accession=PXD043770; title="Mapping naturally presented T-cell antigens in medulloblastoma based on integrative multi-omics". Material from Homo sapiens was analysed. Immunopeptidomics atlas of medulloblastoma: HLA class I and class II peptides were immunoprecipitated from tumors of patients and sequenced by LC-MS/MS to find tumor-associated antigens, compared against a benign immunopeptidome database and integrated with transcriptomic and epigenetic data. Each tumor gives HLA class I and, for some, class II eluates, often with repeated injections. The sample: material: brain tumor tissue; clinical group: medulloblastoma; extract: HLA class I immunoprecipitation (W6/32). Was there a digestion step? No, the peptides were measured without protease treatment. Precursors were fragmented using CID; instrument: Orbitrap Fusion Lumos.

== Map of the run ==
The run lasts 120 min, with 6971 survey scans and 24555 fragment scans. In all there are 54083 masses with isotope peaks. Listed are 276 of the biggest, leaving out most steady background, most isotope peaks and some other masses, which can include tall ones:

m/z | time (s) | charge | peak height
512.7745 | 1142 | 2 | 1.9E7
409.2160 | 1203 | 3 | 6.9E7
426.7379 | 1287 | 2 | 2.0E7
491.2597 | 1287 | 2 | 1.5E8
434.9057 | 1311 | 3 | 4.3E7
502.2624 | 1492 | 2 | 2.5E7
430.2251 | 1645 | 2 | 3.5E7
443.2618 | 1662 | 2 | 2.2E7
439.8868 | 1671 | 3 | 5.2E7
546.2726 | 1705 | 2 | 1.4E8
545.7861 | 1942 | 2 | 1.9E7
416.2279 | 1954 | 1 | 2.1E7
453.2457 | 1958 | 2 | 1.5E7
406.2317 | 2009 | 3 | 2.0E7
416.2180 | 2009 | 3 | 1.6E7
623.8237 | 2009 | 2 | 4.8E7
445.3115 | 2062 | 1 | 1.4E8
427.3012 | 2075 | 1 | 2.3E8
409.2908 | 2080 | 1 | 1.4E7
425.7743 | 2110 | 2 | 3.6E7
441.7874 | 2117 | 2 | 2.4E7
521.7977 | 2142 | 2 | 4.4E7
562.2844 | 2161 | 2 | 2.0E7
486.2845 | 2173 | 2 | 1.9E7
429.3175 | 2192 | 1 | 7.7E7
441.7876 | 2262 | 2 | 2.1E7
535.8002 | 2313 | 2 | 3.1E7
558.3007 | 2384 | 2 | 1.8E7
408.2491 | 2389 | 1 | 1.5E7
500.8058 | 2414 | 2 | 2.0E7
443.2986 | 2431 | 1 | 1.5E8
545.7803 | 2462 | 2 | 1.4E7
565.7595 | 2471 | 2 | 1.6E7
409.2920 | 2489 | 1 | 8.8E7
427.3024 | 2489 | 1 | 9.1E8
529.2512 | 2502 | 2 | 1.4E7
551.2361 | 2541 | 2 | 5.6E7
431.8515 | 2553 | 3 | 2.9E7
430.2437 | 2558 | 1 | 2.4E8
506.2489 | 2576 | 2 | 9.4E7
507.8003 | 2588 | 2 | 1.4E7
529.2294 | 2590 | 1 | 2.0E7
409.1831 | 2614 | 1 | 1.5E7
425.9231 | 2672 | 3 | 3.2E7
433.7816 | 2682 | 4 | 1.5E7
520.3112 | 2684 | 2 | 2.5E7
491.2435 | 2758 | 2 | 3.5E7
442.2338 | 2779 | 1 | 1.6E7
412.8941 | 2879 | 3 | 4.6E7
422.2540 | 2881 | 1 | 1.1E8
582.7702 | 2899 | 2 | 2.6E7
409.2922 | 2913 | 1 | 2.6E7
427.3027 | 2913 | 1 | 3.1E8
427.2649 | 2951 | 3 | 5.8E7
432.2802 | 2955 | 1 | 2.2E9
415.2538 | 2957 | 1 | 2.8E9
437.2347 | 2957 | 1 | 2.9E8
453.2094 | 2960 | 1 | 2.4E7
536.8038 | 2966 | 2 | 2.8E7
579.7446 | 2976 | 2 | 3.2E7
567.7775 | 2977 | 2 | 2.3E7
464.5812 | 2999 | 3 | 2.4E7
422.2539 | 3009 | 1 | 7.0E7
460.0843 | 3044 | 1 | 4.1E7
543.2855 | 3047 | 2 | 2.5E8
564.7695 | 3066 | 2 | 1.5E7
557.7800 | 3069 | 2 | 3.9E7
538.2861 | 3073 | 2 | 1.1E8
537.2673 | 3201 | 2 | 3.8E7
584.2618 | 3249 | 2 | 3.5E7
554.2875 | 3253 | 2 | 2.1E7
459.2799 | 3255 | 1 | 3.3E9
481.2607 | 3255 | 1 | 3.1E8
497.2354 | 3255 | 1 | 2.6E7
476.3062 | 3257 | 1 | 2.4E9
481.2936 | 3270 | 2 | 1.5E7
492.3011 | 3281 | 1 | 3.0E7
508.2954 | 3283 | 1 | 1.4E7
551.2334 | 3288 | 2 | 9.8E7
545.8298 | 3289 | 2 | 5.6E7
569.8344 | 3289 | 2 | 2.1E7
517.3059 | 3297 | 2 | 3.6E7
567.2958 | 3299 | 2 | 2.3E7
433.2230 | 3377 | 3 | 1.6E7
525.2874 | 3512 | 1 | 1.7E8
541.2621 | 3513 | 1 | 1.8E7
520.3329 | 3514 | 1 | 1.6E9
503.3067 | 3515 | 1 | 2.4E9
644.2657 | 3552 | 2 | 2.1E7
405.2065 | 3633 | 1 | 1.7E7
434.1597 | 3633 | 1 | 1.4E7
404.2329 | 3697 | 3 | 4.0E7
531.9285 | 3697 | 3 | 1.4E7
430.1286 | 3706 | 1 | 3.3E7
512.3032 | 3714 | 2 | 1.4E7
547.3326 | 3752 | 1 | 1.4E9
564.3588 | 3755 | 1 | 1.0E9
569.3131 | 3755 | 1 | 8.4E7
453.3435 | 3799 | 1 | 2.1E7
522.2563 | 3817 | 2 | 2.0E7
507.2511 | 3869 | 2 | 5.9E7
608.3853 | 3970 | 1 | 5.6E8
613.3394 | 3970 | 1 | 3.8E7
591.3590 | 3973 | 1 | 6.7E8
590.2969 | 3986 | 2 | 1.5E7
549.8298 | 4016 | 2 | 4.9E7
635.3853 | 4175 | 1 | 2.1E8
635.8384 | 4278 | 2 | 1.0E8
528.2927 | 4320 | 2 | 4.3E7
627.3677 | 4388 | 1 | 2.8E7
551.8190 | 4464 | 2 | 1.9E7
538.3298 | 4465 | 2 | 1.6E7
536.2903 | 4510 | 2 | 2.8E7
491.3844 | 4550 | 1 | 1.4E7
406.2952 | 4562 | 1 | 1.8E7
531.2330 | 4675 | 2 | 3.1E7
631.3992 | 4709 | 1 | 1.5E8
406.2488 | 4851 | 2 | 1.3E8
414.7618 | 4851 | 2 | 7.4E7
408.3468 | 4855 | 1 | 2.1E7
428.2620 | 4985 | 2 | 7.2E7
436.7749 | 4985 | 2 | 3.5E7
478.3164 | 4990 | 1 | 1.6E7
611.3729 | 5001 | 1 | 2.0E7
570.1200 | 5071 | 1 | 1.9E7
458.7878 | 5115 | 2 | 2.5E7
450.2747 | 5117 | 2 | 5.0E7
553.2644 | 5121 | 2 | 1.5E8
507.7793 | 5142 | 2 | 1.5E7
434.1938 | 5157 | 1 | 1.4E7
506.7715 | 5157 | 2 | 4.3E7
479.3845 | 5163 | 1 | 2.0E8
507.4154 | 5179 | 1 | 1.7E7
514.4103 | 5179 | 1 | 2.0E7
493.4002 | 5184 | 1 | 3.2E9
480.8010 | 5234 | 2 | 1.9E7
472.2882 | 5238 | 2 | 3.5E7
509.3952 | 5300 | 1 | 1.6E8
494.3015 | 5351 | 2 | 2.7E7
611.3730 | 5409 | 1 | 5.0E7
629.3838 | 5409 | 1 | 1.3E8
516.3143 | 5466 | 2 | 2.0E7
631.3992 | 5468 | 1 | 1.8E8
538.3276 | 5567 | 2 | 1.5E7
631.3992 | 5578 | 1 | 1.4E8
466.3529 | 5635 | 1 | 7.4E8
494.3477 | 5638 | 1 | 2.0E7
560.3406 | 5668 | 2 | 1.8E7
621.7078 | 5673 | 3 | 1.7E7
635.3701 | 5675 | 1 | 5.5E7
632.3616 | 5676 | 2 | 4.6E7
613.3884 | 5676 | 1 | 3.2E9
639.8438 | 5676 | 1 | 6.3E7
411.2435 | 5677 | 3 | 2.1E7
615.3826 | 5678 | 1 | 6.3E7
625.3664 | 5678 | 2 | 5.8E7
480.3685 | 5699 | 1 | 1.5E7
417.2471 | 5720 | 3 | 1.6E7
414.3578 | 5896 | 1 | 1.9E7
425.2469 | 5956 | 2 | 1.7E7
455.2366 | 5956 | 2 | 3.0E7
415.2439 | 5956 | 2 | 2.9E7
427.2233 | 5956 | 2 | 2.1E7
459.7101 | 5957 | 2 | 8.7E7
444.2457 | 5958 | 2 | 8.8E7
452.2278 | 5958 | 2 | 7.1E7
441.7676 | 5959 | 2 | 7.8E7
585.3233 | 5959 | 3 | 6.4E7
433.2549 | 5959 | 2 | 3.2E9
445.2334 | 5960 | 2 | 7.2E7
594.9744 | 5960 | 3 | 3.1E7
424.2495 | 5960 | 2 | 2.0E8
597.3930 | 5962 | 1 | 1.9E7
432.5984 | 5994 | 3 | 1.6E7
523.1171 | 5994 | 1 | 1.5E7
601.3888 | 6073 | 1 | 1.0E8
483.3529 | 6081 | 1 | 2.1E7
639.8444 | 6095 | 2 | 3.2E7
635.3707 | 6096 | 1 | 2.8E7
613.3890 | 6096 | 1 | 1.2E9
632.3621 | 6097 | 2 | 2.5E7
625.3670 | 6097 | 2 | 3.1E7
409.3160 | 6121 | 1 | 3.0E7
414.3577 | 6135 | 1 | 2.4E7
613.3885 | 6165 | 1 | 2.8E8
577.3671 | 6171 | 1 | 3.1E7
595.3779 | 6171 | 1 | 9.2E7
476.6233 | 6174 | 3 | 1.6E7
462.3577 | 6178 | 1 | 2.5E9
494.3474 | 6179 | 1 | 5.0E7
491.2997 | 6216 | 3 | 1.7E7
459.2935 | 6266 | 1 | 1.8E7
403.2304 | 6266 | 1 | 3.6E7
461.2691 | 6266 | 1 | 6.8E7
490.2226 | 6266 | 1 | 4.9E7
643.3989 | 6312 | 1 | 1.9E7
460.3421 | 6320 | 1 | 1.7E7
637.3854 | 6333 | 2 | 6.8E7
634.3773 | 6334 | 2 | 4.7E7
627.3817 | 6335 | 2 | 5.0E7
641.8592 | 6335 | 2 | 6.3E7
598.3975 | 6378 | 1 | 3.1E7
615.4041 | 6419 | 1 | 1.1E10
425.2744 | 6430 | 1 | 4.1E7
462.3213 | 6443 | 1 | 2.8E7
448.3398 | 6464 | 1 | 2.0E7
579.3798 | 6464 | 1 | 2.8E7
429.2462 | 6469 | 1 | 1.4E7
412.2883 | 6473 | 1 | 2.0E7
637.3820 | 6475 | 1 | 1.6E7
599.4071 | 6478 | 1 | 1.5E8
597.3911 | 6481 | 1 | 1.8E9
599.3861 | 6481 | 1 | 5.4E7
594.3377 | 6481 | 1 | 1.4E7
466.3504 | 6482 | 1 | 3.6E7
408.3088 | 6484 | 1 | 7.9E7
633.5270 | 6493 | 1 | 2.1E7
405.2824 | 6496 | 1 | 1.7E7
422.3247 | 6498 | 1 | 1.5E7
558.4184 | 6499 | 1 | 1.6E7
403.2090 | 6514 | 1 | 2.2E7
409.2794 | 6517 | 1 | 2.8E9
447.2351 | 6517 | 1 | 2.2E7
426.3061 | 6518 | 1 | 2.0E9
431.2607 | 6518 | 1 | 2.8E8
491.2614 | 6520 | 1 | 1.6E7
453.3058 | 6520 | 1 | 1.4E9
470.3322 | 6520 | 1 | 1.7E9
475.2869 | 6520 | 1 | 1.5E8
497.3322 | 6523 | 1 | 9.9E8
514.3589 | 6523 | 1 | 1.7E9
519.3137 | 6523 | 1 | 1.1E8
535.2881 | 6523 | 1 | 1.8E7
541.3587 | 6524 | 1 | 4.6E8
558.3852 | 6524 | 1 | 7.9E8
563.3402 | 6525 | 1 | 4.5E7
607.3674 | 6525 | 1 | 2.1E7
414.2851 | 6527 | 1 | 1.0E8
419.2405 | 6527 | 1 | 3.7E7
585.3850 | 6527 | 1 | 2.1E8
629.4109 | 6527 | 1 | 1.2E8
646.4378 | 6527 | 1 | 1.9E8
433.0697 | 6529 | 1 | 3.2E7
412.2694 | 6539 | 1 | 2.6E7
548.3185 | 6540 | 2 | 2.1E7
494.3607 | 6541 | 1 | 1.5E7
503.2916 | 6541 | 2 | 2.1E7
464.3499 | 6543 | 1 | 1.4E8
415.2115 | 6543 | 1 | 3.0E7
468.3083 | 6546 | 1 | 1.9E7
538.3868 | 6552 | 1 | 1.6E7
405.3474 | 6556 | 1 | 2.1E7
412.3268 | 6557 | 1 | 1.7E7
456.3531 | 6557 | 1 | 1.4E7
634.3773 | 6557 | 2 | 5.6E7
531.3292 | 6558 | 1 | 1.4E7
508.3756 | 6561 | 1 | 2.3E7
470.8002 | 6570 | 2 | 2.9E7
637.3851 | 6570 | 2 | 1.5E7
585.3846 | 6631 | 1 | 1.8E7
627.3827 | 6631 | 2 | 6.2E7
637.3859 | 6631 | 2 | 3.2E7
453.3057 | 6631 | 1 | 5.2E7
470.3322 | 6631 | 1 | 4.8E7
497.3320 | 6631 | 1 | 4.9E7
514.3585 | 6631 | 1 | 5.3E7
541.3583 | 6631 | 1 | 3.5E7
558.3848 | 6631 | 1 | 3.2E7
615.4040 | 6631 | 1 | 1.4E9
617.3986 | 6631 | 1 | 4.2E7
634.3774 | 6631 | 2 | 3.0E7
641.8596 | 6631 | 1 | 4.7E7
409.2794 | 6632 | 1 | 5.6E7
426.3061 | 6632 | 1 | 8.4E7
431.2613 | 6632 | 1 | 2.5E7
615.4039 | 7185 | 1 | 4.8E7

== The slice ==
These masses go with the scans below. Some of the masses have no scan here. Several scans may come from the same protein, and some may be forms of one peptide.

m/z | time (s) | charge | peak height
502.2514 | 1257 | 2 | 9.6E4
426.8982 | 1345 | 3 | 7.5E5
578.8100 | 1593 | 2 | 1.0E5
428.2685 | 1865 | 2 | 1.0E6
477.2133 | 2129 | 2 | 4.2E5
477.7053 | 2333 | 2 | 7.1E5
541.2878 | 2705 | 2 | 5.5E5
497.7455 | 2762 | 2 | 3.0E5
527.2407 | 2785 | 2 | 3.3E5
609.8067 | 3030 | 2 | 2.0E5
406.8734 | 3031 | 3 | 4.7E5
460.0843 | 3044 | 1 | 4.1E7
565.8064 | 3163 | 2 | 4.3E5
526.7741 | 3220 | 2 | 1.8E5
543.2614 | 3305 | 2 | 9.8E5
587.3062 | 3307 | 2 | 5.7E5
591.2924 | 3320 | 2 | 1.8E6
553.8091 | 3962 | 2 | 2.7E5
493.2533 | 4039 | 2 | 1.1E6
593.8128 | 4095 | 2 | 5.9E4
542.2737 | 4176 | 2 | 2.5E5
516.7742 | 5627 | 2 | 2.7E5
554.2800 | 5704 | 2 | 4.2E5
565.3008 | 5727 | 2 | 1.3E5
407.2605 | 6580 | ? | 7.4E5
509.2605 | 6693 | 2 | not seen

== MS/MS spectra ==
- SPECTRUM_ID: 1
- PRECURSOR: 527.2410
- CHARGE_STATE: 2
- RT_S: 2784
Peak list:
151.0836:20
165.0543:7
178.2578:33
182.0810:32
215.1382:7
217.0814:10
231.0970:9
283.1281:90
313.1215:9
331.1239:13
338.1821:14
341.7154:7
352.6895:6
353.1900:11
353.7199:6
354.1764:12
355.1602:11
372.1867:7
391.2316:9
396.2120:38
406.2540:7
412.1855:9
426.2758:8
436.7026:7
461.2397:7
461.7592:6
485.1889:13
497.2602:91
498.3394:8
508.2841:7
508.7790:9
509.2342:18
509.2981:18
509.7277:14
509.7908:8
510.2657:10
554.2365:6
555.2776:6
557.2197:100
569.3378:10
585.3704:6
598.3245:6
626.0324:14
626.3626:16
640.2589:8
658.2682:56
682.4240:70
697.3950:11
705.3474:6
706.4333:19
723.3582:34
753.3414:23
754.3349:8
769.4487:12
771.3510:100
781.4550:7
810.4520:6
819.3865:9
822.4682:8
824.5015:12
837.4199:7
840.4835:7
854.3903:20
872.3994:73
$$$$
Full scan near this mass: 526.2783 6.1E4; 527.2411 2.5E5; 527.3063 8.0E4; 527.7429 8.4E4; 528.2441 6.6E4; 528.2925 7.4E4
Best match: SENPETITY [very high]
From: Receptor-type tyrosine-protein phosphatase zeta (PTPRZ1, P23471)
Annotation:
557.2197  b5
771.3510  b7
497.2602  y4
283.1281  y2
872.3994  b8
658.2682  b6
396.2120  y3
723.3582  y6
182.0810  y1
753.3414  b7-H2O
854.3903  b8-H2O
331.1239  b3
217.0814  b2
231.0970  int. ET
819.3865  y7-H2O
640.2589  b6-H2O
215.1382  int. TI
705.3474  y6-H2O

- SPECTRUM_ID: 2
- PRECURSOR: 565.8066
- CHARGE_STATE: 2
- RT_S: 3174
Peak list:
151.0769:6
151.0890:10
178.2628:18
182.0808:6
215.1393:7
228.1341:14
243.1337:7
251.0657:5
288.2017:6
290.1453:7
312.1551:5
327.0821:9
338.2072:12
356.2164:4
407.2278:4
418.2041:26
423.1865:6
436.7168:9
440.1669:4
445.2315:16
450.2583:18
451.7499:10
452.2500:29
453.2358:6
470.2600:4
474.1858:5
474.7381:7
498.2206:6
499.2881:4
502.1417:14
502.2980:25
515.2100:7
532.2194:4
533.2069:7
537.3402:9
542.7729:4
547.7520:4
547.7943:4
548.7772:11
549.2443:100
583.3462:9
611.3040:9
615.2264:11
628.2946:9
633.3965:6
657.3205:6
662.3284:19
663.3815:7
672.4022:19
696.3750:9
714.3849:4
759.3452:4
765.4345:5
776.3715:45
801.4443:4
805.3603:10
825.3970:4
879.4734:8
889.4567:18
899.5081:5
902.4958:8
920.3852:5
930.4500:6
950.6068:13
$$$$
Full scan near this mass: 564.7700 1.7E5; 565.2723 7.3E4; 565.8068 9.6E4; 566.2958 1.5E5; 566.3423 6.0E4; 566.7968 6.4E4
Best match: EVTEGLDVLR [high]
From: Peptidyl-prolyl cis-trans isomerase E (PPIE, Q9UNP9)
Annotation:
502.2980  y4
672.4022  y6
451.7499  y8++
611.3040  b6-H2O
902.4958  y8
288.2017  y2
498.2206  b5-H2O
312.1551  b3-H2O
825.3970  b8-H2O
801.4443  y7
Likely also present: EIINIMQDR, charge 2, m/z 566.30; its peaks: b2 243.1337, y2 290.1453, b3 356.2164, y3 418.2041, b4 470.2600, y4 549.2443, b5 583.3462, y5 662.3284, b6 714.3849, y6 776.3715, y7 889.4567

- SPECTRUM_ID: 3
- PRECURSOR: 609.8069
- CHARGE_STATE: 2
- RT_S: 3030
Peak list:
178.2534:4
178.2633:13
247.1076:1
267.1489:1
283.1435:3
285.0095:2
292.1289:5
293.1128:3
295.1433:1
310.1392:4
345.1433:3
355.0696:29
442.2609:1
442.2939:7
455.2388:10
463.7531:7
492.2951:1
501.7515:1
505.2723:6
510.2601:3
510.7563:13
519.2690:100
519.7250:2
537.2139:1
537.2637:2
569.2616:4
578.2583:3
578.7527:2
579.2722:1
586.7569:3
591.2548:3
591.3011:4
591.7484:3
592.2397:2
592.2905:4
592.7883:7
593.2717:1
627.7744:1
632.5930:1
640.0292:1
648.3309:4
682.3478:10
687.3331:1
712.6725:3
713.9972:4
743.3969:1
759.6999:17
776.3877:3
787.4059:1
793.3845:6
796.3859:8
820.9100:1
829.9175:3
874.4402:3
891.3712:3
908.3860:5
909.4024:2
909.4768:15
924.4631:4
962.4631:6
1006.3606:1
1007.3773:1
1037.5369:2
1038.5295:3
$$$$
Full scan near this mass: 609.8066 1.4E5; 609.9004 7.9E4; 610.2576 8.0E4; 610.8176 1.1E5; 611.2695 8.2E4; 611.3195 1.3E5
Best match: FFHHINLQY [very high]
From: MOB kinase activator 2 (MOB2, Q70IA6)
Annotation:
519.2690  b8++
909.4768  b7
510.7563  b8-NH3++
682.3478  b5
455.2388  b7++
796.3859  b6
292.1289  y2-H2O
924.4631  y7
310.1392  y2
569.2616  b4
293.1128  y2-NH3
510.2601  b8-H2O++
1037.5369  b8
537.2637  y4
295.1433  b2
267.1489  a2
787.4059  y6

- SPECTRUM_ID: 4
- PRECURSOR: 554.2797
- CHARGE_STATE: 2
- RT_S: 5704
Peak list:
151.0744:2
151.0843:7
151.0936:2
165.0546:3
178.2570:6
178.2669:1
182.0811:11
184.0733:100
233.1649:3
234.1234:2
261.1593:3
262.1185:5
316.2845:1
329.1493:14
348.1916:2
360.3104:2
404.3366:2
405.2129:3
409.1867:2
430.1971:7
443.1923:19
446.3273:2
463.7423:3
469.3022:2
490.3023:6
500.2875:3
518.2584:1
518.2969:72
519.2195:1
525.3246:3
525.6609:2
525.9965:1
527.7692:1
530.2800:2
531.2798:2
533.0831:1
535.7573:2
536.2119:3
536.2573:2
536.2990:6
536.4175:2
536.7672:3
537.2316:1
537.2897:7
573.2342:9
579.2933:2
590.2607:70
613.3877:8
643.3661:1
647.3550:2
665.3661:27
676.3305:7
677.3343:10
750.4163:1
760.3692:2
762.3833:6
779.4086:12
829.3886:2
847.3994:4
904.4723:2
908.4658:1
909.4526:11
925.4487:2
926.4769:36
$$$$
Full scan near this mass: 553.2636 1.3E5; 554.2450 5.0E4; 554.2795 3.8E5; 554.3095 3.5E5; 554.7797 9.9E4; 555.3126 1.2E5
Best match: FISGLFNFY [very high]
From: ATP-citrate synthase (ACLY, P53396)
Annotation:
518.2969  b5
590.2607  y4
926.4769  b8
665.3661  b6
443.1923  y3
329.1493  y2
779.4086  b7
182.0811  y1
909.4526  b8-NH3
573.2342  y4-NH3
490.3023  a5
762.3833  b7-NH3
262.1185  int. FN
847.3994  y7
405.2129  b4
233.1649  a2
261.1593  b2
500.2875  b5-H2O
760.3692  y6
829.3886  y7-H2O
409.1867  int. FNF
647.3550  b6-H2O
348.1916  b3
234.1234  int. FN-CO
908.4658  b8-H2O

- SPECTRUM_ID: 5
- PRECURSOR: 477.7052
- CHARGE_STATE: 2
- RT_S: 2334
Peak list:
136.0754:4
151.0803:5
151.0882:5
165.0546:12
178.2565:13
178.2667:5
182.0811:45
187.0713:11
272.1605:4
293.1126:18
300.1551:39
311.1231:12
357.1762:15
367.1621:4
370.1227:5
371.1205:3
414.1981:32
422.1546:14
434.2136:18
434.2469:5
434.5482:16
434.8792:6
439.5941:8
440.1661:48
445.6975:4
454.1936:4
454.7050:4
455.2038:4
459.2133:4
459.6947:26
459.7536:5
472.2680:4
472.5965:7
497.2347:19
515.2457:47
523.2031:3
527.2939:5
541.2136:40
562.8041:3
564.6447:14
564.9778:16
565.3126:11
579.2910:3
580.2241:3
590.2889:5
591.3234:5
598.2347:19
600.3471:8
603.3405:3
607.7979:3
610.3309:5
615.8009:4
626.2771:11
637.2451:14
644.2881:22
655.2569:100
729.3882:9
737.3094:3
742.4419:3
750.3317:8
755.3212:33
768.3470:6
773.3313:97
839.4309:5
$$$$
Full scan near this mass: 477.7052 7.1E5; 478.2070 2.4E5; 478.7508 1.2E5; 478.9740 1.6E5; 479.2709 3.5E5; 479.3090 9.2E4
Best match: GEIGGTEEY [very high]
From: ATP-citrate synthase (ACLY, P53396)
Annotation:
655.2569  y6
773.3313  b8
440.1661  y3
515.2457  b6
182.0811  y1
541.2136  y4
300.1551  b3
755.3212  b8-H2O
414.1981  b5
644.2881  b7
598.2347  y5
497.2347  b6-H2O
293.1126  y2-H2O
357.1762  b4
422.1546  y3-H2O
637.2451  y6-H2O
311.1231  y2
626.2771  b7-H2O
187.0713  b2
750.3317  y7-H2O
768.3470  y7
272.1605  a3
136.0754  imm. Y
580.2241  y5-H2O
523.2031  y4-H2O

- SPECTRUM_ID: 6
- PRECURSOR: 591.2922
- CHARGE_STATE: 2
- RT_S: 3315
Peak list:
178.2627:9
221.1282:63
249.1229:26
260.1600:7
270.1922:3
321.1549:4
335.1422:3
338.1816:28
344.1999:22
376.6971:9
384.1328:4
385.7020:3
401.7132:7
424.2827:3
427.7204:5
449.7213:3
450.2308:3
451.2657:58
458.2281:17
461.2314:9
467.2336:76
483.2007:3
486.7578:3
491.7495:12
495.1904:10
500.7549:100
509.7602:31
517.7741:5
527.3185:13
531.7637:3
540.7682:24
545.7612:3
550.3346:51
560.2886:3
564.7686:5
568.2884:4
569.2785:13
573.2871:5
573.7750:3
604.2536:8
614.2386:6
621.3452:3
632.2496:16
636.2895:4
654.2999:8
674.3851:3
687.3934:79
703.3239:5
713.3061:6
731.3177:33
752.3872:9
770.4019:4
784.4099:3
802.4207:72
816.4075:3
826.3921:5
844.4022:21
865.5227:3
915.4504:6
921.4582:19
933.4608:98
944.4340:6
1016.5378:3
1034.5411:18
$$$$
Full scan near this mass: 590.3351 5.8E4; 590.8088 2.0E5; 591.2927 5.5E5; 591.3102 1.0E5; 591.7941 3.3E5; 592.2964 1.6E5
Best match: TFMDHVLRY [very high]
From: ATP-citrate synthase (ACLY, P53396)
Annotation:
500.7549  b8++
933.4608  y7
687.3934  y5
467.2336  y7++
802.4207  y6
221.1282  a2
451.2657  y3
550.3346  y4
731.3177  b6
338.1816  y2
249.1229  b2
540.7682  y8++
344.1999  y5++
844.4022  b7
458.2281  y7-H2O++
632.2496  b5
491.7495  b8-H2O++
495.1904  b4
604.2536  a5
401.7132  y6++
614.2386  b5-H2O
915.4504  y7-H2O
713.3061  b6-H2O
703.3239  a6
826.3921  b7-H2O
321.1549  y2-NH3
384.1328  int. MDH
784.4099  y6-H2O
483.2007  int. MDHV
270.1922  int. LR
531.7637  y8-H2O++
816.4075  a7

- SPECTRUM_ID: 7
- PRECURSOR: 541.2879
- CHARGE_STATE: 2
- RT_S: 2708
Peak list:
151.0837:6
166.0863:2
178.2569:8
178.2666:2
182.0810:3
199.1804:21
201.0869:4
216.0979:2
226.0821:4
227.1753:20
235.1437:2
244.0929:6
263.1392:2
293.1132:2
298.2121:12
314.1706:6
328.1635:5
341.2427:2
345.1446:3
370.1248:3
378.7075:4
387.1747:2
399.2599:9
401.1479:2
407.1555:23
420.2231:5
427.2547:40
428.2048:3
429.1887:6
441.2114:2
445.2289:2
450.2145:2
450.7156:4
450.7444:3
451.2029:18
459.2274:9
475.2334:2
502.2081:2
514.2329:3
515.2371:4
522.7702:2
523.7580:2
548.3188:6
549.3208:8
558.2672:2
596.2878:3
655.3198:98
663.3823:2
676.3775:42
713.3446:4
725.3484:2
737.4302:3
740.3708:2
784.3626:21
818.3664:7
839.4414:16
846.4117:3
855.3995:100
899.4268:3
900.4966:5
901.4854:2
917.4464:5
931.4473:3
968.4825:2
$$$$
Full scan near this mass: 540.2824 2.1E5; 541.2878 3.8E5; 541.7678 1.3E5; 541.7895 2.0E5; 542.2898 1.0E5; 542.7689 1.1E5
Best match: IIAEPGRYY [very high]
From: Ornithine decarboxylase (ODC1, P11926)
Annotation:
855.3995  y7
655.3198  y5
427.2547  b4
784.3626  y6
199.1804  a2
227.1753  b2
298.2121  b3
399.2599  a4
314.1706  int. IAE
900.4966  b8
328.1635  y5++
201.0869  int. AE
428.2048  y7++
182.0810  y1
737.4302  b7
345.1446  y2
558.2672  y4
968.4825  y8

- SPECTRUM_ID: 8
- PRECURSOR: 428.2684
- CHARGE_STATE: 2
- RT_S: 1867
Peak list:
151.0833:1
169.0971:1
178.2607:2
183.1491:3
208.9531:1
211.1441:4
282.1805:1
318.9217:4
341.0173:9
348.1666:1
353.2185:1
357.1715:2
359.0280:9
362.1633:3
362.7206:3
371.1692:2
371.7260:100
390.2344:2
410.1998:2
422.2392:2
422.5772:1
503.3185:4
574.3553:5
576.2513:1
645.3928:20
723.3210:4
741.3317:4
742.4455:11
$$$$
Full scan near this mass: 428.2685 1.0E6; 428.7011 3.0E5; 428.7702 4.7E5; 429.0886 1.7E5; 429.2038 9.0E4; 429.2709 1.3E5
Best match: IPAAIATAK [very high]
From: UBX domain-containing protein 4 (UBXN4, Q92575)
Annotation:
371.7260  y8++
645.3928  y7
742.4455  y8
574.3553  y6
211.1441  b2
503.3185  y5
362.7206  y8-H2O++
183.1491  a2
390.2344  y4
353.2185  b4
282.1805  b3
169.0971  int. PA

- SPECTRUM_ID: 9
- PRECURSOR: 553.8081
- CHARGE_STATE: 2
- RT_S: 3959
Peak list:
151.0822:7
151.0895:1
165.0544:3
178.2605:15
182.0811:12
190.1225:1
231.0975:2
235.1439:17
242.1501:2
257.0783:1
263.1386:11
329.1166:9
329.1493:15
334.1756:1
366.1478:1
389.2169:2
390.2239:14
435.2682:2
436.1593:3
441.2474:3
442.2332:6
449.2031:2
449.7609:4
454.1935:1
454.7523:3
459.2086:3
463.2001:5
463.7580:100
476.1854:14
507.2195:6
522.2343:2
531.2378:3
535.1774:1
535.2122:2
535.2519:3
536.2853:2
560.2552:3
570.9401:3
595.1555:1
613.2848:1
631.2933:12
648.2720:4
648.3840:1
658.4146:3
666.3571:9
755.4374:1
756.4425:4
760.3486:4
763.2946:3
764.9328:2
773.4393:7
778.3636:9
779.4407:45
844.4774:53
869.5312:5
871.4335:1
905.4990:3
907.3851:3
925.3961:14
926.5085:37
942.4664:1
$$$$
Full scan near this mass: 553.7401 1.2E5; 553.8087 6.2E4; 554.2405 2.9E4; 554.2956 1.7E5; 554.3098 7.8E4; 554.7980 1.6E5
Best match: YVADLGDILK [high]
From: Ornithine decarboxylase (ODC1, P11926)
Annotation:
463.7580  y9-NH3++
844.4774  y8
235.1439  a2
263.1386  b2
773.4393  y7
658.4146  y6
449.2031  b4
334.1756  b3
Likely also present: HLSSLQLFY, charge 2, m/z 554.30; its peaks: y1 182.0811, y2 329.1493, y3 442.2332, b6 666.3571, b7 779.4407, b8 926.5085

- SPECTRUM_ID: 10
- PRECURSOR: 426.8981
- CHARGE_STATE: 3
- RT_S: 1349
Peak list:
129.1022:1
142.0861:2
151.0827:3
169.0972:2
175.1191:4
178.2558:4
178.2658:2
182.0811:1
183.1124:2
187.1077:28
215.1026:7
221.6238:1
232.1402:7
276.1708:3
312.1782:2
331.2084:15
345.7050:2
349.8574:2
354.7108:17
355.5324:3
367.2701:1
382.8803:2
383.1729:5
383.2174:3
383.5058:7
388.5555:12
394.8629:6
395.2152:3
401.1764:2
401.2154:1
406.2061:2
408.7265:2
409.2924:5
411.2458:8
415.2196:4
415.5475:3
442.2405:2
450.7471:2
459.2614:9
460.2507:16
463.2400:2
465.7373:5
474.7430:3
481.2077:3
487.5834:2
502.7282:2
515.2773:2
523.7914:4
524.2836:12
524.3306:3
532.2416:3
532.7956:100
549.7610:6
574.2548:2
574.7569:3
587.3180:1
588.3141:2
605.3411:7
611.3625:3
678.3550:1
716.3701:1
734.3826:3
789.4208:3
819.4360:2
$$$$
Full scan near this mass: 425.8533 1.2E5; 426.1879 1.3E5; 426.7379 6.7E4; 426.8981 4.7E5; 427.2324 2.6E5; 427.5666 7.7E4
Best match: DVFKSNKEVGR [very high]
From: Germinal-center associated nuclear protein (MCM3AP, O60318)
Annotation:
532.7956  y9++
187.1077  a2
460.2507  y4
331.2084  y3
388.5555  y10+++
459.2614  y8++
232.1402  y2
215.1026  b2
465.7373  b8-H2O++
523.7914  y9-H2O++
175.1191  y1
355.5324  y9+++
395.2152  y7++
789.4208  y7
276.1708  int. FK
474.7430  b8++
442.2405  y4-H2O
819.4360  b7
450.7471  y8-NH3++
221.6238  y4-H2O++
401.2154  b7-H2O++
Likely also present: SGPSIVHR, charge 2, m/z 426.74; its peaks: y2 312.1782, y3 411.2458, y4 524.3306, y5 611.3625, b7 678.3550

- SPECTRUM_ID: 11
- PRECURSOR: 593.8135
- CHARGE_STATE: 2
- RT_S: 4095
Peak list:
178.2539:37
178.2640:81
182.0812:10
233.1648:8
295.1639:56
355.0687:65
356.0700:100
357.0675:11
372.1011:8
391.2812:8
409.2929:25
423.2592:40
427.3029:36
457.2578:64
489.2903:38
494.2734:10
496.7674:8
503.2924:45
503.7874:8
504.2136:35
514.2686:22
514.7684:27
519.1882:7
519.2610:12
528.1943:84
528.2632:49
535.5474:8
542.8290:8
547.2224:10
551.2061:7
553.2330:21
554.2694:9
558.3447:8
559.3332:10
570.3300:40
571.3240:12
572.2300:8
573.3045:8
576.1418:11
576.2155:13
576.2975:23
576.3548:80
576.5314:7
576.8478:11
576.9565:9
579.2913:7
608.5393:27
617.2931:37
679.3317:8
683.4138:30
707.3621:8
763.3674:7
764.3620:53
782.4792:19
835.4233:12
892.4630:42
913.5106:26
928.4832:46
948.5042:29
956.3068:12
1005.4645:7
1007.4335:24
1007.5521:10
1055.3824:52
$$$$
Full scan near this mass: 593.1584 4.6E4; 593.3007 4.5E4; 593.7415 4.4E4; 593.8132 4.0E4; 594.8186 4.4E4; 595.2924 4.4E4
Best match: M(ox)EQVIFKYL [very high]
From: Actin-related protein 3 (ACTR3, P61158)
Annotation:
295.1639  y2
764.3620  b6
528.2632  b8++
892.4630  b7
570.3300  y4
423.2592  y3
617.2931  b5
504.2136  b4
683.4138  y5
782.4792  y6
519.2610  b8-H2O++

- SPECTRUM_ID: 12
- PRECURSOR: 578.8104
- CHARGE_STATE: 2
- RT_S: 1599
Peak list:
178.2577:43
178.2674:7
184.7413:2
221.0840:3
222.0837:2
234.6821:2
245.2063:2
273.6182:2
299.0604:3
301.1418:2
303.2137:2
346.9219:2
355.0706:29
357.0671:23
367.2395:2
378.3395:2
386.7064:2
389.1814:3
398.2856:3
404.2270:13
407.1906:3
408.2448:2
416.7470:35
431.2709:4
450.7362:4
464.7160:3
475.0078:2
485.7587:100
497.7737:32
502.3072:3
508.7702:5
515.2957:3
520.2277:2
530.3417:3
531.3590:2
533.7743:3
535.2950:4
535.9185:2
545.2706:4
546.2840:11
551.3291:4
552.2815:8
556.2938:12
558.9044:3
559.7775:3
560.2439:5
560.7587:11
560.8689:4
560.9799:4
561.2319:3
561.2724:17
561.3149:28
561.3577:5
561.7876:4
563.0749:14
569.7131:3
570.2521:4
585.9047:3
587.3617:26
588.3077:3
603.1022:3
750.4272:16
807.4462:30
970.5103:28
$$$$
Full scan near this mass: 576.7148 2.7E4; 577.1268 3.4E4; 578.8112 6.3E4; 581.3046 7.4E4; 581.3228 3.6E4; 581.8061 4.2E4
Best match: SVYGYGVQKR [very high]
From: Far upstream element-binding protein 3 (FUBP3, Q96I24)
Annotation:
485.7587  y8++
807.4462  y7
970.5103  y8
587.3617  y5
750.4272  y6
404.2270  y7++
535.2950  y9++
570.2521  b5
431.2709  y3
389.1814  b4-H2O
407.1906  b4
530.3417  y4
303.2137  y2

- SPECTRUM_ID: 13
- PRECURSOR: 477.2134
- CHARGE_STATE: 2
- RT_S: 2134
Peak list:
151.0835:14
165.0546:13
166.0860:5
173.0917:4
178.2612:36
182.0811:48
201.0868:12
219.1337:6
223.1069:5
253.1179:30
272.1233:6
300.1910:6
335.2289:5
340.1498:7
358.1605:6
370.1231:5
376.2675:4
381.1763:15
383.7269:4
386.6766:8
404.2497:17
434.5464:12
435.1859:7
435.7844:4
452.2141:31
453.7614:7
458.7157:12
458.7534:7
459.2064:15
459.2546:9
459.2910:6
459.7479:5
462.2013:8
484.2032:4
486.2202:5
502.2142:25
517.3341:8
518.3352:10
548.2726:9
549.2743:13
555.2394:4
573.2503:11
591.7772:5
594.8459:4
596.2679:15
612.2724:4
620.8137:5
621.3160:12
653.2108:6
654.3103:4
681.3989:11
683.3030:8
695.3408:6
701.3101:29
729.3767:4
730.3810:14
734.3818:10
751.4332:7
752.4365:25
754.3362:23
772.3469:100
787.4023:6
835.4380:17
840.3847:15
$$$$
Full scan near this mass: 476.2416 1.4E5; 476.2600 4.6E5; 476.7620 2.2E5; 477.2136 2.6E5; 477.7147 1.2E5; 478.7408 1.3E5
Best match: EEVGSAGAAY [very high]
From: Germinal-center associated nuclear protein (MCM3AP, O60318)
Annotation:
772.3469  b9
182.0811  y1
452.2141  y5
253.1179  y2
701.3101  b8
502.2142  b5
754.3362  b9-H2O
381.1763  y4
596.2679  y7
573.2503  b6
683.3030  b8-H2O
340.1498  b3-H2O
358.1605  b3
695.3408  y8
555.2394  b6-H2O
484.2032  b5-H2O
Likely also present: AEAYLGKTV, charge 2, m/z 476.26; its peaks: b2 201.0868, y2 219.1337, b3 272.1233, y4 404.2497, b4 435.1859, y5 517.3341, b5 548.2726, y7 751.4332

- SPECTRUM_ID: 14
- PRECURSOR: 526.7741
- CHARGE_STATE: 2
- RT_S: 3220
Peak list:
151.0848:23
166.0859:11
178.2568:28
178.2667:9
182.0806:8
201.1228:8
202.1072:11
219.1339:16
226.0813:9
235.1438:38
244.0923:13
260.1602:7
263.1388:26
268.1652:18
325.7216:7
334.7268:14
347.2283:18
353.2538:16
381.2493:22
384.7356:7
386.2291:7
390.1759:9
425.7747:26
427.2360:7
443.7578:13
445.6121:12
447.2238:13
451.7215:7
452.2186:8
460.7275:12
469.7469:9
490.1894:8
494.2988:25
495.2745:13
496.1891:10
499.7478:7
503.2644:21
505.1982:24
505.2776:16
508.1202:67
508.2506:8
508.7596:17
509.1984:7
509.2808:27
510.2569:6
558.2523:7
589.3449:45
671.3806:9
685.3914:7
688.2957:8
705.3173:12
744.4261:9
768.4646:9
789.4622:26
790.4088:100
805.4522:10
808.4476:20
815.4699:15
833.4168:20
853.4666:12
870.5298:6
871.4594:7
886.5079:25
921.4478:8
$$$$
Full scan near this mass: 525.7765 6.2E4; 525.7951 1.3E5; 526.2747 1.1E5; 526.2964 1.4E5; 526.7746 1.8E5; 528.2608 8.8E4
Best match: YVSSLLAHY [very high]
From: Torsin-2A (TOR2A, Q5JU69)
Annotation:
790.4088  y7
235.1438  a2
263.1388  b2
503.2644  y4
390.1759  y3
182.0806  y1
427.2360  b8-H2O++
871.4594  b8
Likely also present: NENSLFKSL, charge 2, m/z 526.27; its peaks: y2 219.1339, b2 244.0923, y3 347.2283, y4 494.2988, b5 558.2523, b6 705.3173, b7 833.4168

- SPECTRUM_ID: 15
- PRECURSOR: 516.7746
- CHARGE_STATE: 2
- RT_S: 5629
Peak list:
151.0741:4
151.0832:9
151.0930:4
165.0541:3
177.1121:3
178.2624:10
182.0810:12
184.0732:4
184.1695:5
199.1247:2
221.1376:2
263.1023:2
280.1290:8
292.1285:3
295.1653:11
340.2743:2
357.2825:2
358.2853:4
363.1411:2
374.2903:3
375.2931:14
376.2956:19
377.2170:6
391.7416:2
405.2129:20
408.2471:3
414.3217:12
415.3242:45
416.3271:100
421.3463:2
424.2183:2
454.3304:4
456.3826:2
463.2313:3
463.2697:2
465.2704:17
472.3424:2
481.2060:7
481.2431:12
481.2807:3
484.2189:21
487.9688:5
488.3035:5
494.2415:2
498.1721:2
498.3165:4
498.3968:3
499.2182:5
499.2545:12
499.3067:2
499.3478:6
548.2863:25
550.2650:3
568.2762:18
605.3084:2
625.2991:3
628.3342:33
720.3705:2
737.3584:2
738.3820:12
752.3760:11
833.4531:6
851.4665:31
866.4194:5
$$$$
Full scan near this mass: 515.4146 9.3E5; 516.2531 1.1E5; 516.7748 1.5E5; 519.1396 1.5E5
Best match: SFGLYGLLY [very high]
From: Mitofusin-2 (MFN2, O95140)
Annotation:
628.3342  y5
851.4665  b8
405.2129  b4
568.2762  b5
465.2704  y4
182.0810  y1
481.2431  int. FGLY
738.3820  b7
295.1653  y2
377.2170  a4
833.4531  b8-H2O
625.2991  b6
408.2471  y3
292.1285  b3
550.2650  b5-H2O
720.3705  b7-H2O

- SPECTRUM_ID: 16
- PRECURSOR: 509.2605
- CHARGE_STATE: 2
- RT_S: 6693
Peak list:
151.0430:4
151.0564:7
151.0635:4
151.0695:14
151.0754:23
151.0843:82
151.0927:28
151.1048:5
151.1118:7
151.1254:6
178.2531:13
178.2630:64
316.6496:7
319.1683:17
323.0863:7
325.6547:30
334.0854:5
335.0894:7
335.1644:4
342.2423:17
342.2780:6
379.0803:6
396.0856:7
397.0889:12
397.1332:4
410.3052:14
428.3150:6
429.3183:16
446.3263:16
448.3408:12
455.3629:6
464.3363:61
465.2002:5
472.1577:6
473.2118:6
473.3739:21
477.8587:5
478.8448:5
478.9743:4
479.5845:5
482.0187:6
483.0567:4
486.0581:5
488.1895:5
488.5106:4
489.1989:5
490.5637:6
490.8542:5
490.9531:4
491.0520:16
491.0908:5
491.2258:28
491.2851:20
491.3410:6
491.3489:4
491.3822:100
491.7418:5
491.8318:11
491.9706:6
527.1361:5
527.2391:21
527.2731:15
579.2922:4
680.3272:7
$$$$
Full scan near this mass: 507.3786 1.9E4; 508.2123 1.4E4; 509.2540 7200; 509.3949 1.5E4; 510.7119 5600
Best match: unassigned

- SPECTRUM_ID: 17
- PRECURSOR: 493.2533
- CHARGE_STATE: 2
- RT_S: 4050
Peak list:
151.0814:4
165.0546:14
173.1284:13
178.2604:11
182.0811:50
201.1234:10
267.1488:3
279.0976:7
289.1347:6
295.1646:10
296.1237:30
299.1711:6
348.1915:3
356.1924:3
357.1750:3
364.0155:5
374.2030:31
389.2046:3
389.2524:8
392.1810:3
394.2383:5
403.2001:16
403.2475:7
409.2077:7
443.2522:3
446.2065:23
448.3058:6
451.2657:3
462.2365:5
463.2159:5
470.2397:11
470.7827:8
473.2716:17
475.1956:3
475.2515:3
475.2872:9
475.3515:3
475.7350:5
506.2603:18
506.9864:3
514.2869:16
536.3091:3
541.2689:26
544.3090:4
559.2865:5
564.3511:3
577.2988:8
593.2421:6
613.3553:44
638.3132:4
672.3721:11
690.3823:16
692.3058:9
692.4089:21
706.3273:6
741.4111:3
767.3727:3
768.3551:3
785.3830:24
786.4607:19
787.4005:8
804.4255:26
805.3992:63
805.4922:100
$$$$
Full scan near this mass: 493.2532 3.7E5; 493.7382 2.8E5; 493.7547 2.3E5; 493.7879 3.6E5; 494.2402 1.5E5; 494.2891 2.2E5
Best match: TVFGTALNY [very high]
From: Lanosterol synthase (LSS, P48449)
Annotation:
182.0811  y1
296.1237  y2
804.4255  b8
785.3830  y7
506.2603  b5
690.3823  b7
173.1284  a2
672.3721  b7-H2O
201.1234  b2
787.4005  b8-NH3
577.2988  b6
409.2077  y3
279.0976  y2-NH3
299.1711  int. ALN
559.2865  b6-H2O
462.2365  y4-H2O
463.2159  y4-NH3
638.3132  y6
348.1915  b3
767.3727  y7-H2O
392.1810  y3-NH3
768.3551  y7-NH3
Likely also present: SLLHLGALY, charge 2, m/z 493.79; its peaks: y2 295.1646, b4 451.2657, y5 536.3091, b5 564.3511, b7 692.4089, b8 805.4922

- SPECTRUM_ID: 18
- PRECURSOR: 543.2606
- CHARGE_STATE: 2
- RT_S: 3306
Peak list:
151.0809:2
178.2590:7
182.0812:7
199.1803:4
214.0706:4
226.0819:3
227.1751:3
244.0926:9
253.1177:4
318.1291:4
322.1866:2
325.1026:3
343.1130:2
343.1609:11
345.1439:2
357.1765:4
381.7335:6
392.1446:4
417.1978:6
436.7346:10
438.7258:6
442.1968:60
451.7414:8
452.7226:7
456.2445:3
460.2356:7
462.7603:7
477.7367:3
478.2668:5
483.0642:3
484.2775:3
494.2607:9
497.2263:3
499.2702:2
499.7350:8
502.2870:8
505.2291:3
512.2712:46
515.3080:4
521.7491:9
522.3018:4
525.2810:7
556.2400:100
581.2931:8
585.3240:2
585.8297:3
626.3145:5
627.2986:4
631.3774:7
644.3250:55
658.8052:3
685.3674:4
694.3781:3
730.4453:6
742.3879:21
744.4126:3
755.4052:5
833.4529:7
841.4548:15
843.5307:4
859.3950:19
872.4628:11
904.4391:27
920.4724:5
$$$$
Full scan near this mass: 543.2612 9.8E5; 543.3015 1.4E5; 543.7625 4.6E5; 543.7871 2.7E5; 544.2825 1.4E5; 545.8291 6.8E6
Best match: ITTDVNPYY [very high]
From: Leucine--tRNA ligase, cytoplasmic (LARS1, Q9P2J5)
Annotation:
556.2400  y4
442.1968  y3
644.3250  b6
512.2712  b5-H2O
904.4391  b8
182.0812  y1
417.1978  int. TTDV
626.3145  b6-H2O
627.2986  b6-NH3
318.1291  int. TTD
345.1439  y2
Likely also present: DEFIGEKTF, charge 2, m/z 543.26; its peaks: b3 392.1446, b4 505.2291, y5 581.2931, y6 694.3781

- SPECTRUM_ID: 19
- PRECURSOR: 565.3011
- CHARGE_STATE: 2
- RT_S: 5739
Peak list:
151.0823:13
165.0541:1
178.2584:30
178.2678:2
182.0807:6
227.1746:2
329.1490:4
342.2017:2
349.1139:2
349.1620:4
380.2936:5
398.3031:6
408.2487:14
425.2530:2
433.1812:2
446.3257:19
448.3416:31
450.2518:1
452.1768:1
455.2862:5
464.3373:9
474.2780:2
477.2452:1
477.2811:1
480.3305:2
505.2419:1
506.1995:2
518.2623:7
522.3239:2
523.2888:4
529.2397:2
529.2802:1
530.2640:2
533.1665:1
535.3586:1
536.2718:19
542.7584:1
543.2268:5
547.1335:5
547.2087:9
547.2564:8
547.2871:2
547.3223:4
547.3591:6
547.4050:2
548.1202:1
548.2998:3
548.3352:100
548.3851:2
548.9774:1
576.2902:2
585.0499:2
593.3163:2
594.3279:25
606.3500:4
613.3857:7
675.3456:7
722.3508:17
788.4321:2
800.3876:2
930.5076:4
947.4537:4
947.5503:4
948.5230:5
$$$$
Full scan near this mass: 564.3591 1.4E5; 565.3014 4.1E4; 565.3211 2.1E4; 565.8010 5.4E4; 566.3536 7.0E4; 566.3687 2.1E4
Best match: SFTTVWLIY [high]
From: ER lumen protein-retaining receptor 1 (KDELR1, P24390)
Annotation:
594.3279  y4
536.2718  b5
722.3508  b6
408.2487  y3
518.2623  b5-H2O
182.0807  y1
948.5230  b8
930.5076  b8-H2O

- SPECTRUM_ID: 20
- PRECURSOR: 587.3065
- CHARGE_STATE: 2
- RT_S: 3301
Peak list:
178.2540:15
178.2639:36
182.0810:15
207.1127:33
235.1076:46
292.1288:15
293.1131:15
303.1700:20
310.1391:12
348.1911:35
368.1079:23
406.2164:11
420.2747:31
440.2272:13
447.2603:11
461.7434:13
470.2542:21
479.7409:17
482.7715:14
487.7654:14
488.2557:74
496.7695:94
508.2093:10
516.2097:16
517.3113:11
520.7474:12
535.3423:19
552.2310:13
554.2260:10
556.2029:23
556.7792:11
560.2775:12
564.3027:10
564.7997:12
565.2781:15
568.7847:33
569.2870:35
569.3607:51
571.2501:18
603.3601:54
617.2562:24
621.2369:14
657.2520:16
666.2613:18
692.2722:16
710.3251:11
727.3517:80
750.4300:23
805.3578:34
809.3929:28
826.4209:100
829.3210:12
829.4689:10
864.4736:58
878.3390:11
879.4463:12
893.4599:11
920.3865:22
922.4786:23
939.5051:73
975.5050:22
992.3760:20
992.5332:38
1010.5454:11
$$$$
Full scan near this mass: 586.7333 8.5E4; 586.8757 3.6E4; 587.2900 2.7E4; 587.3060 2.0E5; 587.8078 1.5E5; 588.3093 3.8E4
Best match: YAIVRFNQY [very high]
From: Ethanolamine kinase 1 (ETNK1, Q9HBU6)
Annotation:
826.4209  y6
496.7695  b8++
727.3517  y5
488.2557  b8-NH3++
939.5051  y7
864.4736  b7
603.3601  b5
235.1076  b2
992.5332  b8
348.1911  b3
207.1127  a2
809.3929  y6-NH3
922.4786  y7-NH3
750.4300  b6
975.5050  b8-NH3
470.2542  y7++
571.2501  y4
182.0810  y1
292.1288  y2-H2O
293.1131  y2-NH3
487.7654  b8-H2O++
461.7434  y7-NH3++
310.1391  y2
1010.5454  y8
710.3251  y5-NH3
447.2603  b4
554.2260  y4-NH3

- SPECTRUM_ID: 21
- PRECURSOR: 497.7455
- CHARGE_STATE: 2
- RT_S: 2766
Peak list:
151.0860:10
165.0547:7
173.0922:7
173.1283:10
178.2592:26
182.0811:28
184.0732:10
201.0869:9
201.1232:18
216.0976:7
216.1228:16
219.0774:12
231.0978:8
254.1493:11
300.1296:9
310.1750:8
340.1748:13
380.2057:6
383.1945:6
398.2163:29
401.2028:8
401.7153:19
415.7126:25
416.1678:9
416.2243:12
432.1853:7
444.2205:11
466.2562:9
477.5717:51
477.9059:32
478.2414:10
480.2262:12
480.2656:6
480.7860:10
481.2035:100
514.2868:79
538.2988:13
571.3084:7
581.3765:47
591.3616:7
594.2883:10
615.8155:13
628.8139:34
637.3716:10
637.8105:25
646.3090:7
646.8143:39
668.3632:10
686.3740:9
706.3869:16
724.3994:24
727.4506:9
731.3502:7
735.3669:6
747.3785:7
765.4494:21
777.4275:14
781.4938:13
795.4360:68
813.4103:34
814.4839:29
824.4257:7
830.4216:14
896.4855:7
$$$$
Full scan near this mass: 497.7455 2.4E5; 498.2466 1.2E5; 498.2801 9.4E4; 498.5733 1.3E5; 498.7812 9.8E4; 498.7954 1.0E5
Best match: IESAIGGNAY [high]
From: Dynein light chain Tctex-type 1 (DYNLT1, P63172)
Annotation:
481.2035  y5
514.2868  b5
813.4103  b9
182.0811  y1
594.2883  y6
300.1296  int. GGNA
401.2028  b4
571.3084  b6
383.1945  b4-H2O
Likely also present: VTASVRLSY, charge 2, m/z 498.28; its peaks: b2 201.1232, y4 538.2988, y6 724.3994, b7 727.4506, y7 795.4360, y8 896.4855

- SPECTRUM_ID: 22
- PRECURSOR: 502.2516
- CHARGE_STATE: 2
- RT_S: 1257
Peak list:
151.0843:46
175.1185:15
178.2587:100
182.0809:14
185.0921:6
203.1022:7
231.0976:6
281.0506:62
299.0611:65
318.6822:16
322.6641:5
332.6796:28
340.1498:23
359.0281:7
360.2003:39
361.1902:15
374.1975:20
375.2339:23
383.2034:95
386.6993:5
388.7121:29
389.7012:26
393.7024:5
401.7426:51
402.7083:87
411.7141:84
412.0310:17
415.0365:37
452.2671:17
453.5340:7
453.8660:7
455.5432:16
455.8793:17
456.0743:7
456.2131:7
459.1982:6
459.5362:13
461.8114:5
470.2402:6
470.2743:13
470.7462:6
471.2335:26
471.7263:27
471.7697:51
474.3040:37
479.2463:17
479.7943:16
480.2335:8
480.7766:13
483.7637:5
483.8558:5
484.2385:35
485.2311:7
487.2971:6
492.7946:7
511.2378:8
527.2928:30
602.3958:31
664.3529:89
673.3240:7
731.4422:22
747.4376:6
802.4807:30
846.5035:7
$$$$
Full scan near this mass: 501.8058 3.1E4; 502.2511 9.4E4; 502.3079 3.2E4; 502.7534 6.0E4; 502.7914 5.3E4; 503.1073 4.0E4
Best match: RELAGHTGY [very high]
From: Guanine nucleotide-binding protein G(I)/G(S)/G(T) subunit beta-1 (GNB1, P62873)
Annotation:
383.2034  b7++
664.3529  b6
402.7083  b8-H2O++
411.7141  b8++
527.2928  b5
332.6796  b6++
340.1498  y3
374.1975  b7-H2O++
182.0809  y1
470.2743  b4
459.1982  y4-H2O
Likely also present: TTAEKVLSR, charge 2, m/z 502.79; its peaks: y1 175.1185, b2 203.1022, y3 375.2339, y4 474.3040, y5 602.3958, y6 731.4422, y7 802.4807

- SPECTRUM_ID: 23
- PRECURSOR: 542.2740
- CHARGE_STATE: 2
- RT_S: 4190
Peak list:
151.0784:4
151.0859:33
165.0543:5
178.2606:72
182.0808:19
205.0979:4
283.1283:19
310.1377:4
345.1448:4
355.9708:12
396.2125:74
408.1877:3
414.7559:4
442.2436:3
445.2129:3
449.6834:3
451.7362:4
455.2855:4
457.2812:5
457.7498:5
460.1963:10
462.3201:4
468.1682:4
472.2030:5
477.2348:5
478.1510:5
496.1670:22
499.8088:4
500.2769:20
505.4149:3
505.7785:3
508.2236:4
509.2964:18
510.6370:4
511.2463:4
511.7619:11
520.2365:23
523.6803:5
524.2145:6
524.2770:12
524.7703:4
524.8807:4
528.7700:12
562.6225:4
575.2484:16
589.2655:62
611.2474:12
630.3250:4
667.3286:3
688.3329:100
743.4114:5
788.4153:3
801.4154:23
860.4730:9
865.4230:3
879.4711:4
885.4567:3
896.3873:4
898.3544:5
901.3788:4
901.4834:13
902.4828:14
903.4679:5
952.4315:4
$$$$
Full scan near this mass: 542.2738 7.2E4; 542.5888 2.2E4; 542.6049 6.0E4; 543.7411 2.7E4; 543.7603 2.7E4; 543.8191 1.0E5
Best match: MESNLIITY [high]
From: Sodium-dependent lysophosphatidylcholine symporter 1 (MFSD2A, Q8NA29)
Annotation:
688.3329  b6
396.2125  y3
801.4154  b7
283.1283  y2
182.0808  y1
509.2964  y4
575.2484  b5

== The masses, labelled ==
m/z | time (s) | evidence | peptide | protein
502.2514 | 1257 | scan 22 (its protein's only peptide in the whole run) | RELAGHTGY | GNB1 (rests on one peptide)
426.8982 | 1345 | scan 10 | DVFKSNKEVGR | MCM3AP
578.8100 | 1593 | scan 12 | SVYGYGVQKR | FUBP3
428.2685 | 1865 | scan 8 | IPAAIATAK | UBXN4
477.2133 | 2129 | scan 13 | EEVGSAGAAY | MCM3AP
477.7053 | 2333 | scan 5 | GEIGGTEEY | ACLY
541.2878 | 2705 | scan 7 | IIAEPGRYY | ODC1
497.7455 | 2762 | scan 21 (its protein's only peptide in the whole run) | IESAIGGNAY | DYNLT1 (rests on one peptide)
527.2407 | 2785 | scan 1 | SENPETITY | PTPRZ1
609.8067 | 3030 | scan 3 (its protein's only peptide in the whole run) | FFHHINLQY | MOB2 (rests on one peptide)
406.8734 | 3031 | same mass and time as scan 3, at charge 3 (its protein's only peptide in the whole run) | FFHHINLQY | MOB2 (rests on one peptide)
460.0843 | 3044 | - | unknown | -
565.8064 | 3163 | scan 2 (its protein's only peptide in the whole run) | EVTEGLDVLR | PPIE (rests on one peptide)
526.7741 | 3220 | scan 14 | YVSSLLAHY | TOR2A
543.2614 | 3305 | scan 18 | ITTDVNPYY | LARS1
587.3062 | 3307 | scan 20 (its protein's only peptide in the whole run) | YAIVRFNQY | ETNK1 (rests on one peptide)
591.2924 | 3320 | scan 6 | TFMDHVLRY | ACLY
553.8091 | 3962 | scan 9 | YVADLGDILK | ODC1
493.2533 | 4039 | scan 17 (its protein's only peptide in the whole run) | TVFGTALNY | LSS (rests on one peptide)
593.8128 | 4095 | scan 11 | M(ox)EQVIFKYL | ACTR3
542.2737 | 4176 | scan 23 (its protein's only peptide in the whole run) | MESNLIITY | MFSD2A (rests on one peptide)
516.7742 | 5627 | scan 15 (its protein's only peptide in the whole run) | SFGLYGLLY | MFN2 (rests on one peptide)
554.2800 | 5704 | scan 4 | FISGLFNFY | ACLY
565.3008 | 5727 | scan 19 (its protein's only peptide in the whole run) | SFTTVWLIY | KDELR1 (rests on one peptide)
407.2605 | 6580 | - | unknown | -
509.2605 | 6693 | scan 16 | unknown | -

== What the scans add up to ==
- Scans 4, 5 and 6: 3 peptides of ATP-citrate synthase (ACLY, P53396). These scans cover residues 184-192, 696-704 and 717-725 of its 1101 residues.
- Scans 7 and 9: 2 peptides of Ornithine decarboxylase (ODC1, P11926). These scans cover residues 41-50 and 271-279 of its 461 residues.
- Scans 10 and 13: 2 peptides of Germinal-center associated nuclear protein (MCM3AP, O60318). These scans cover residues 344-354 and 1097-1106 of its 1980 residues.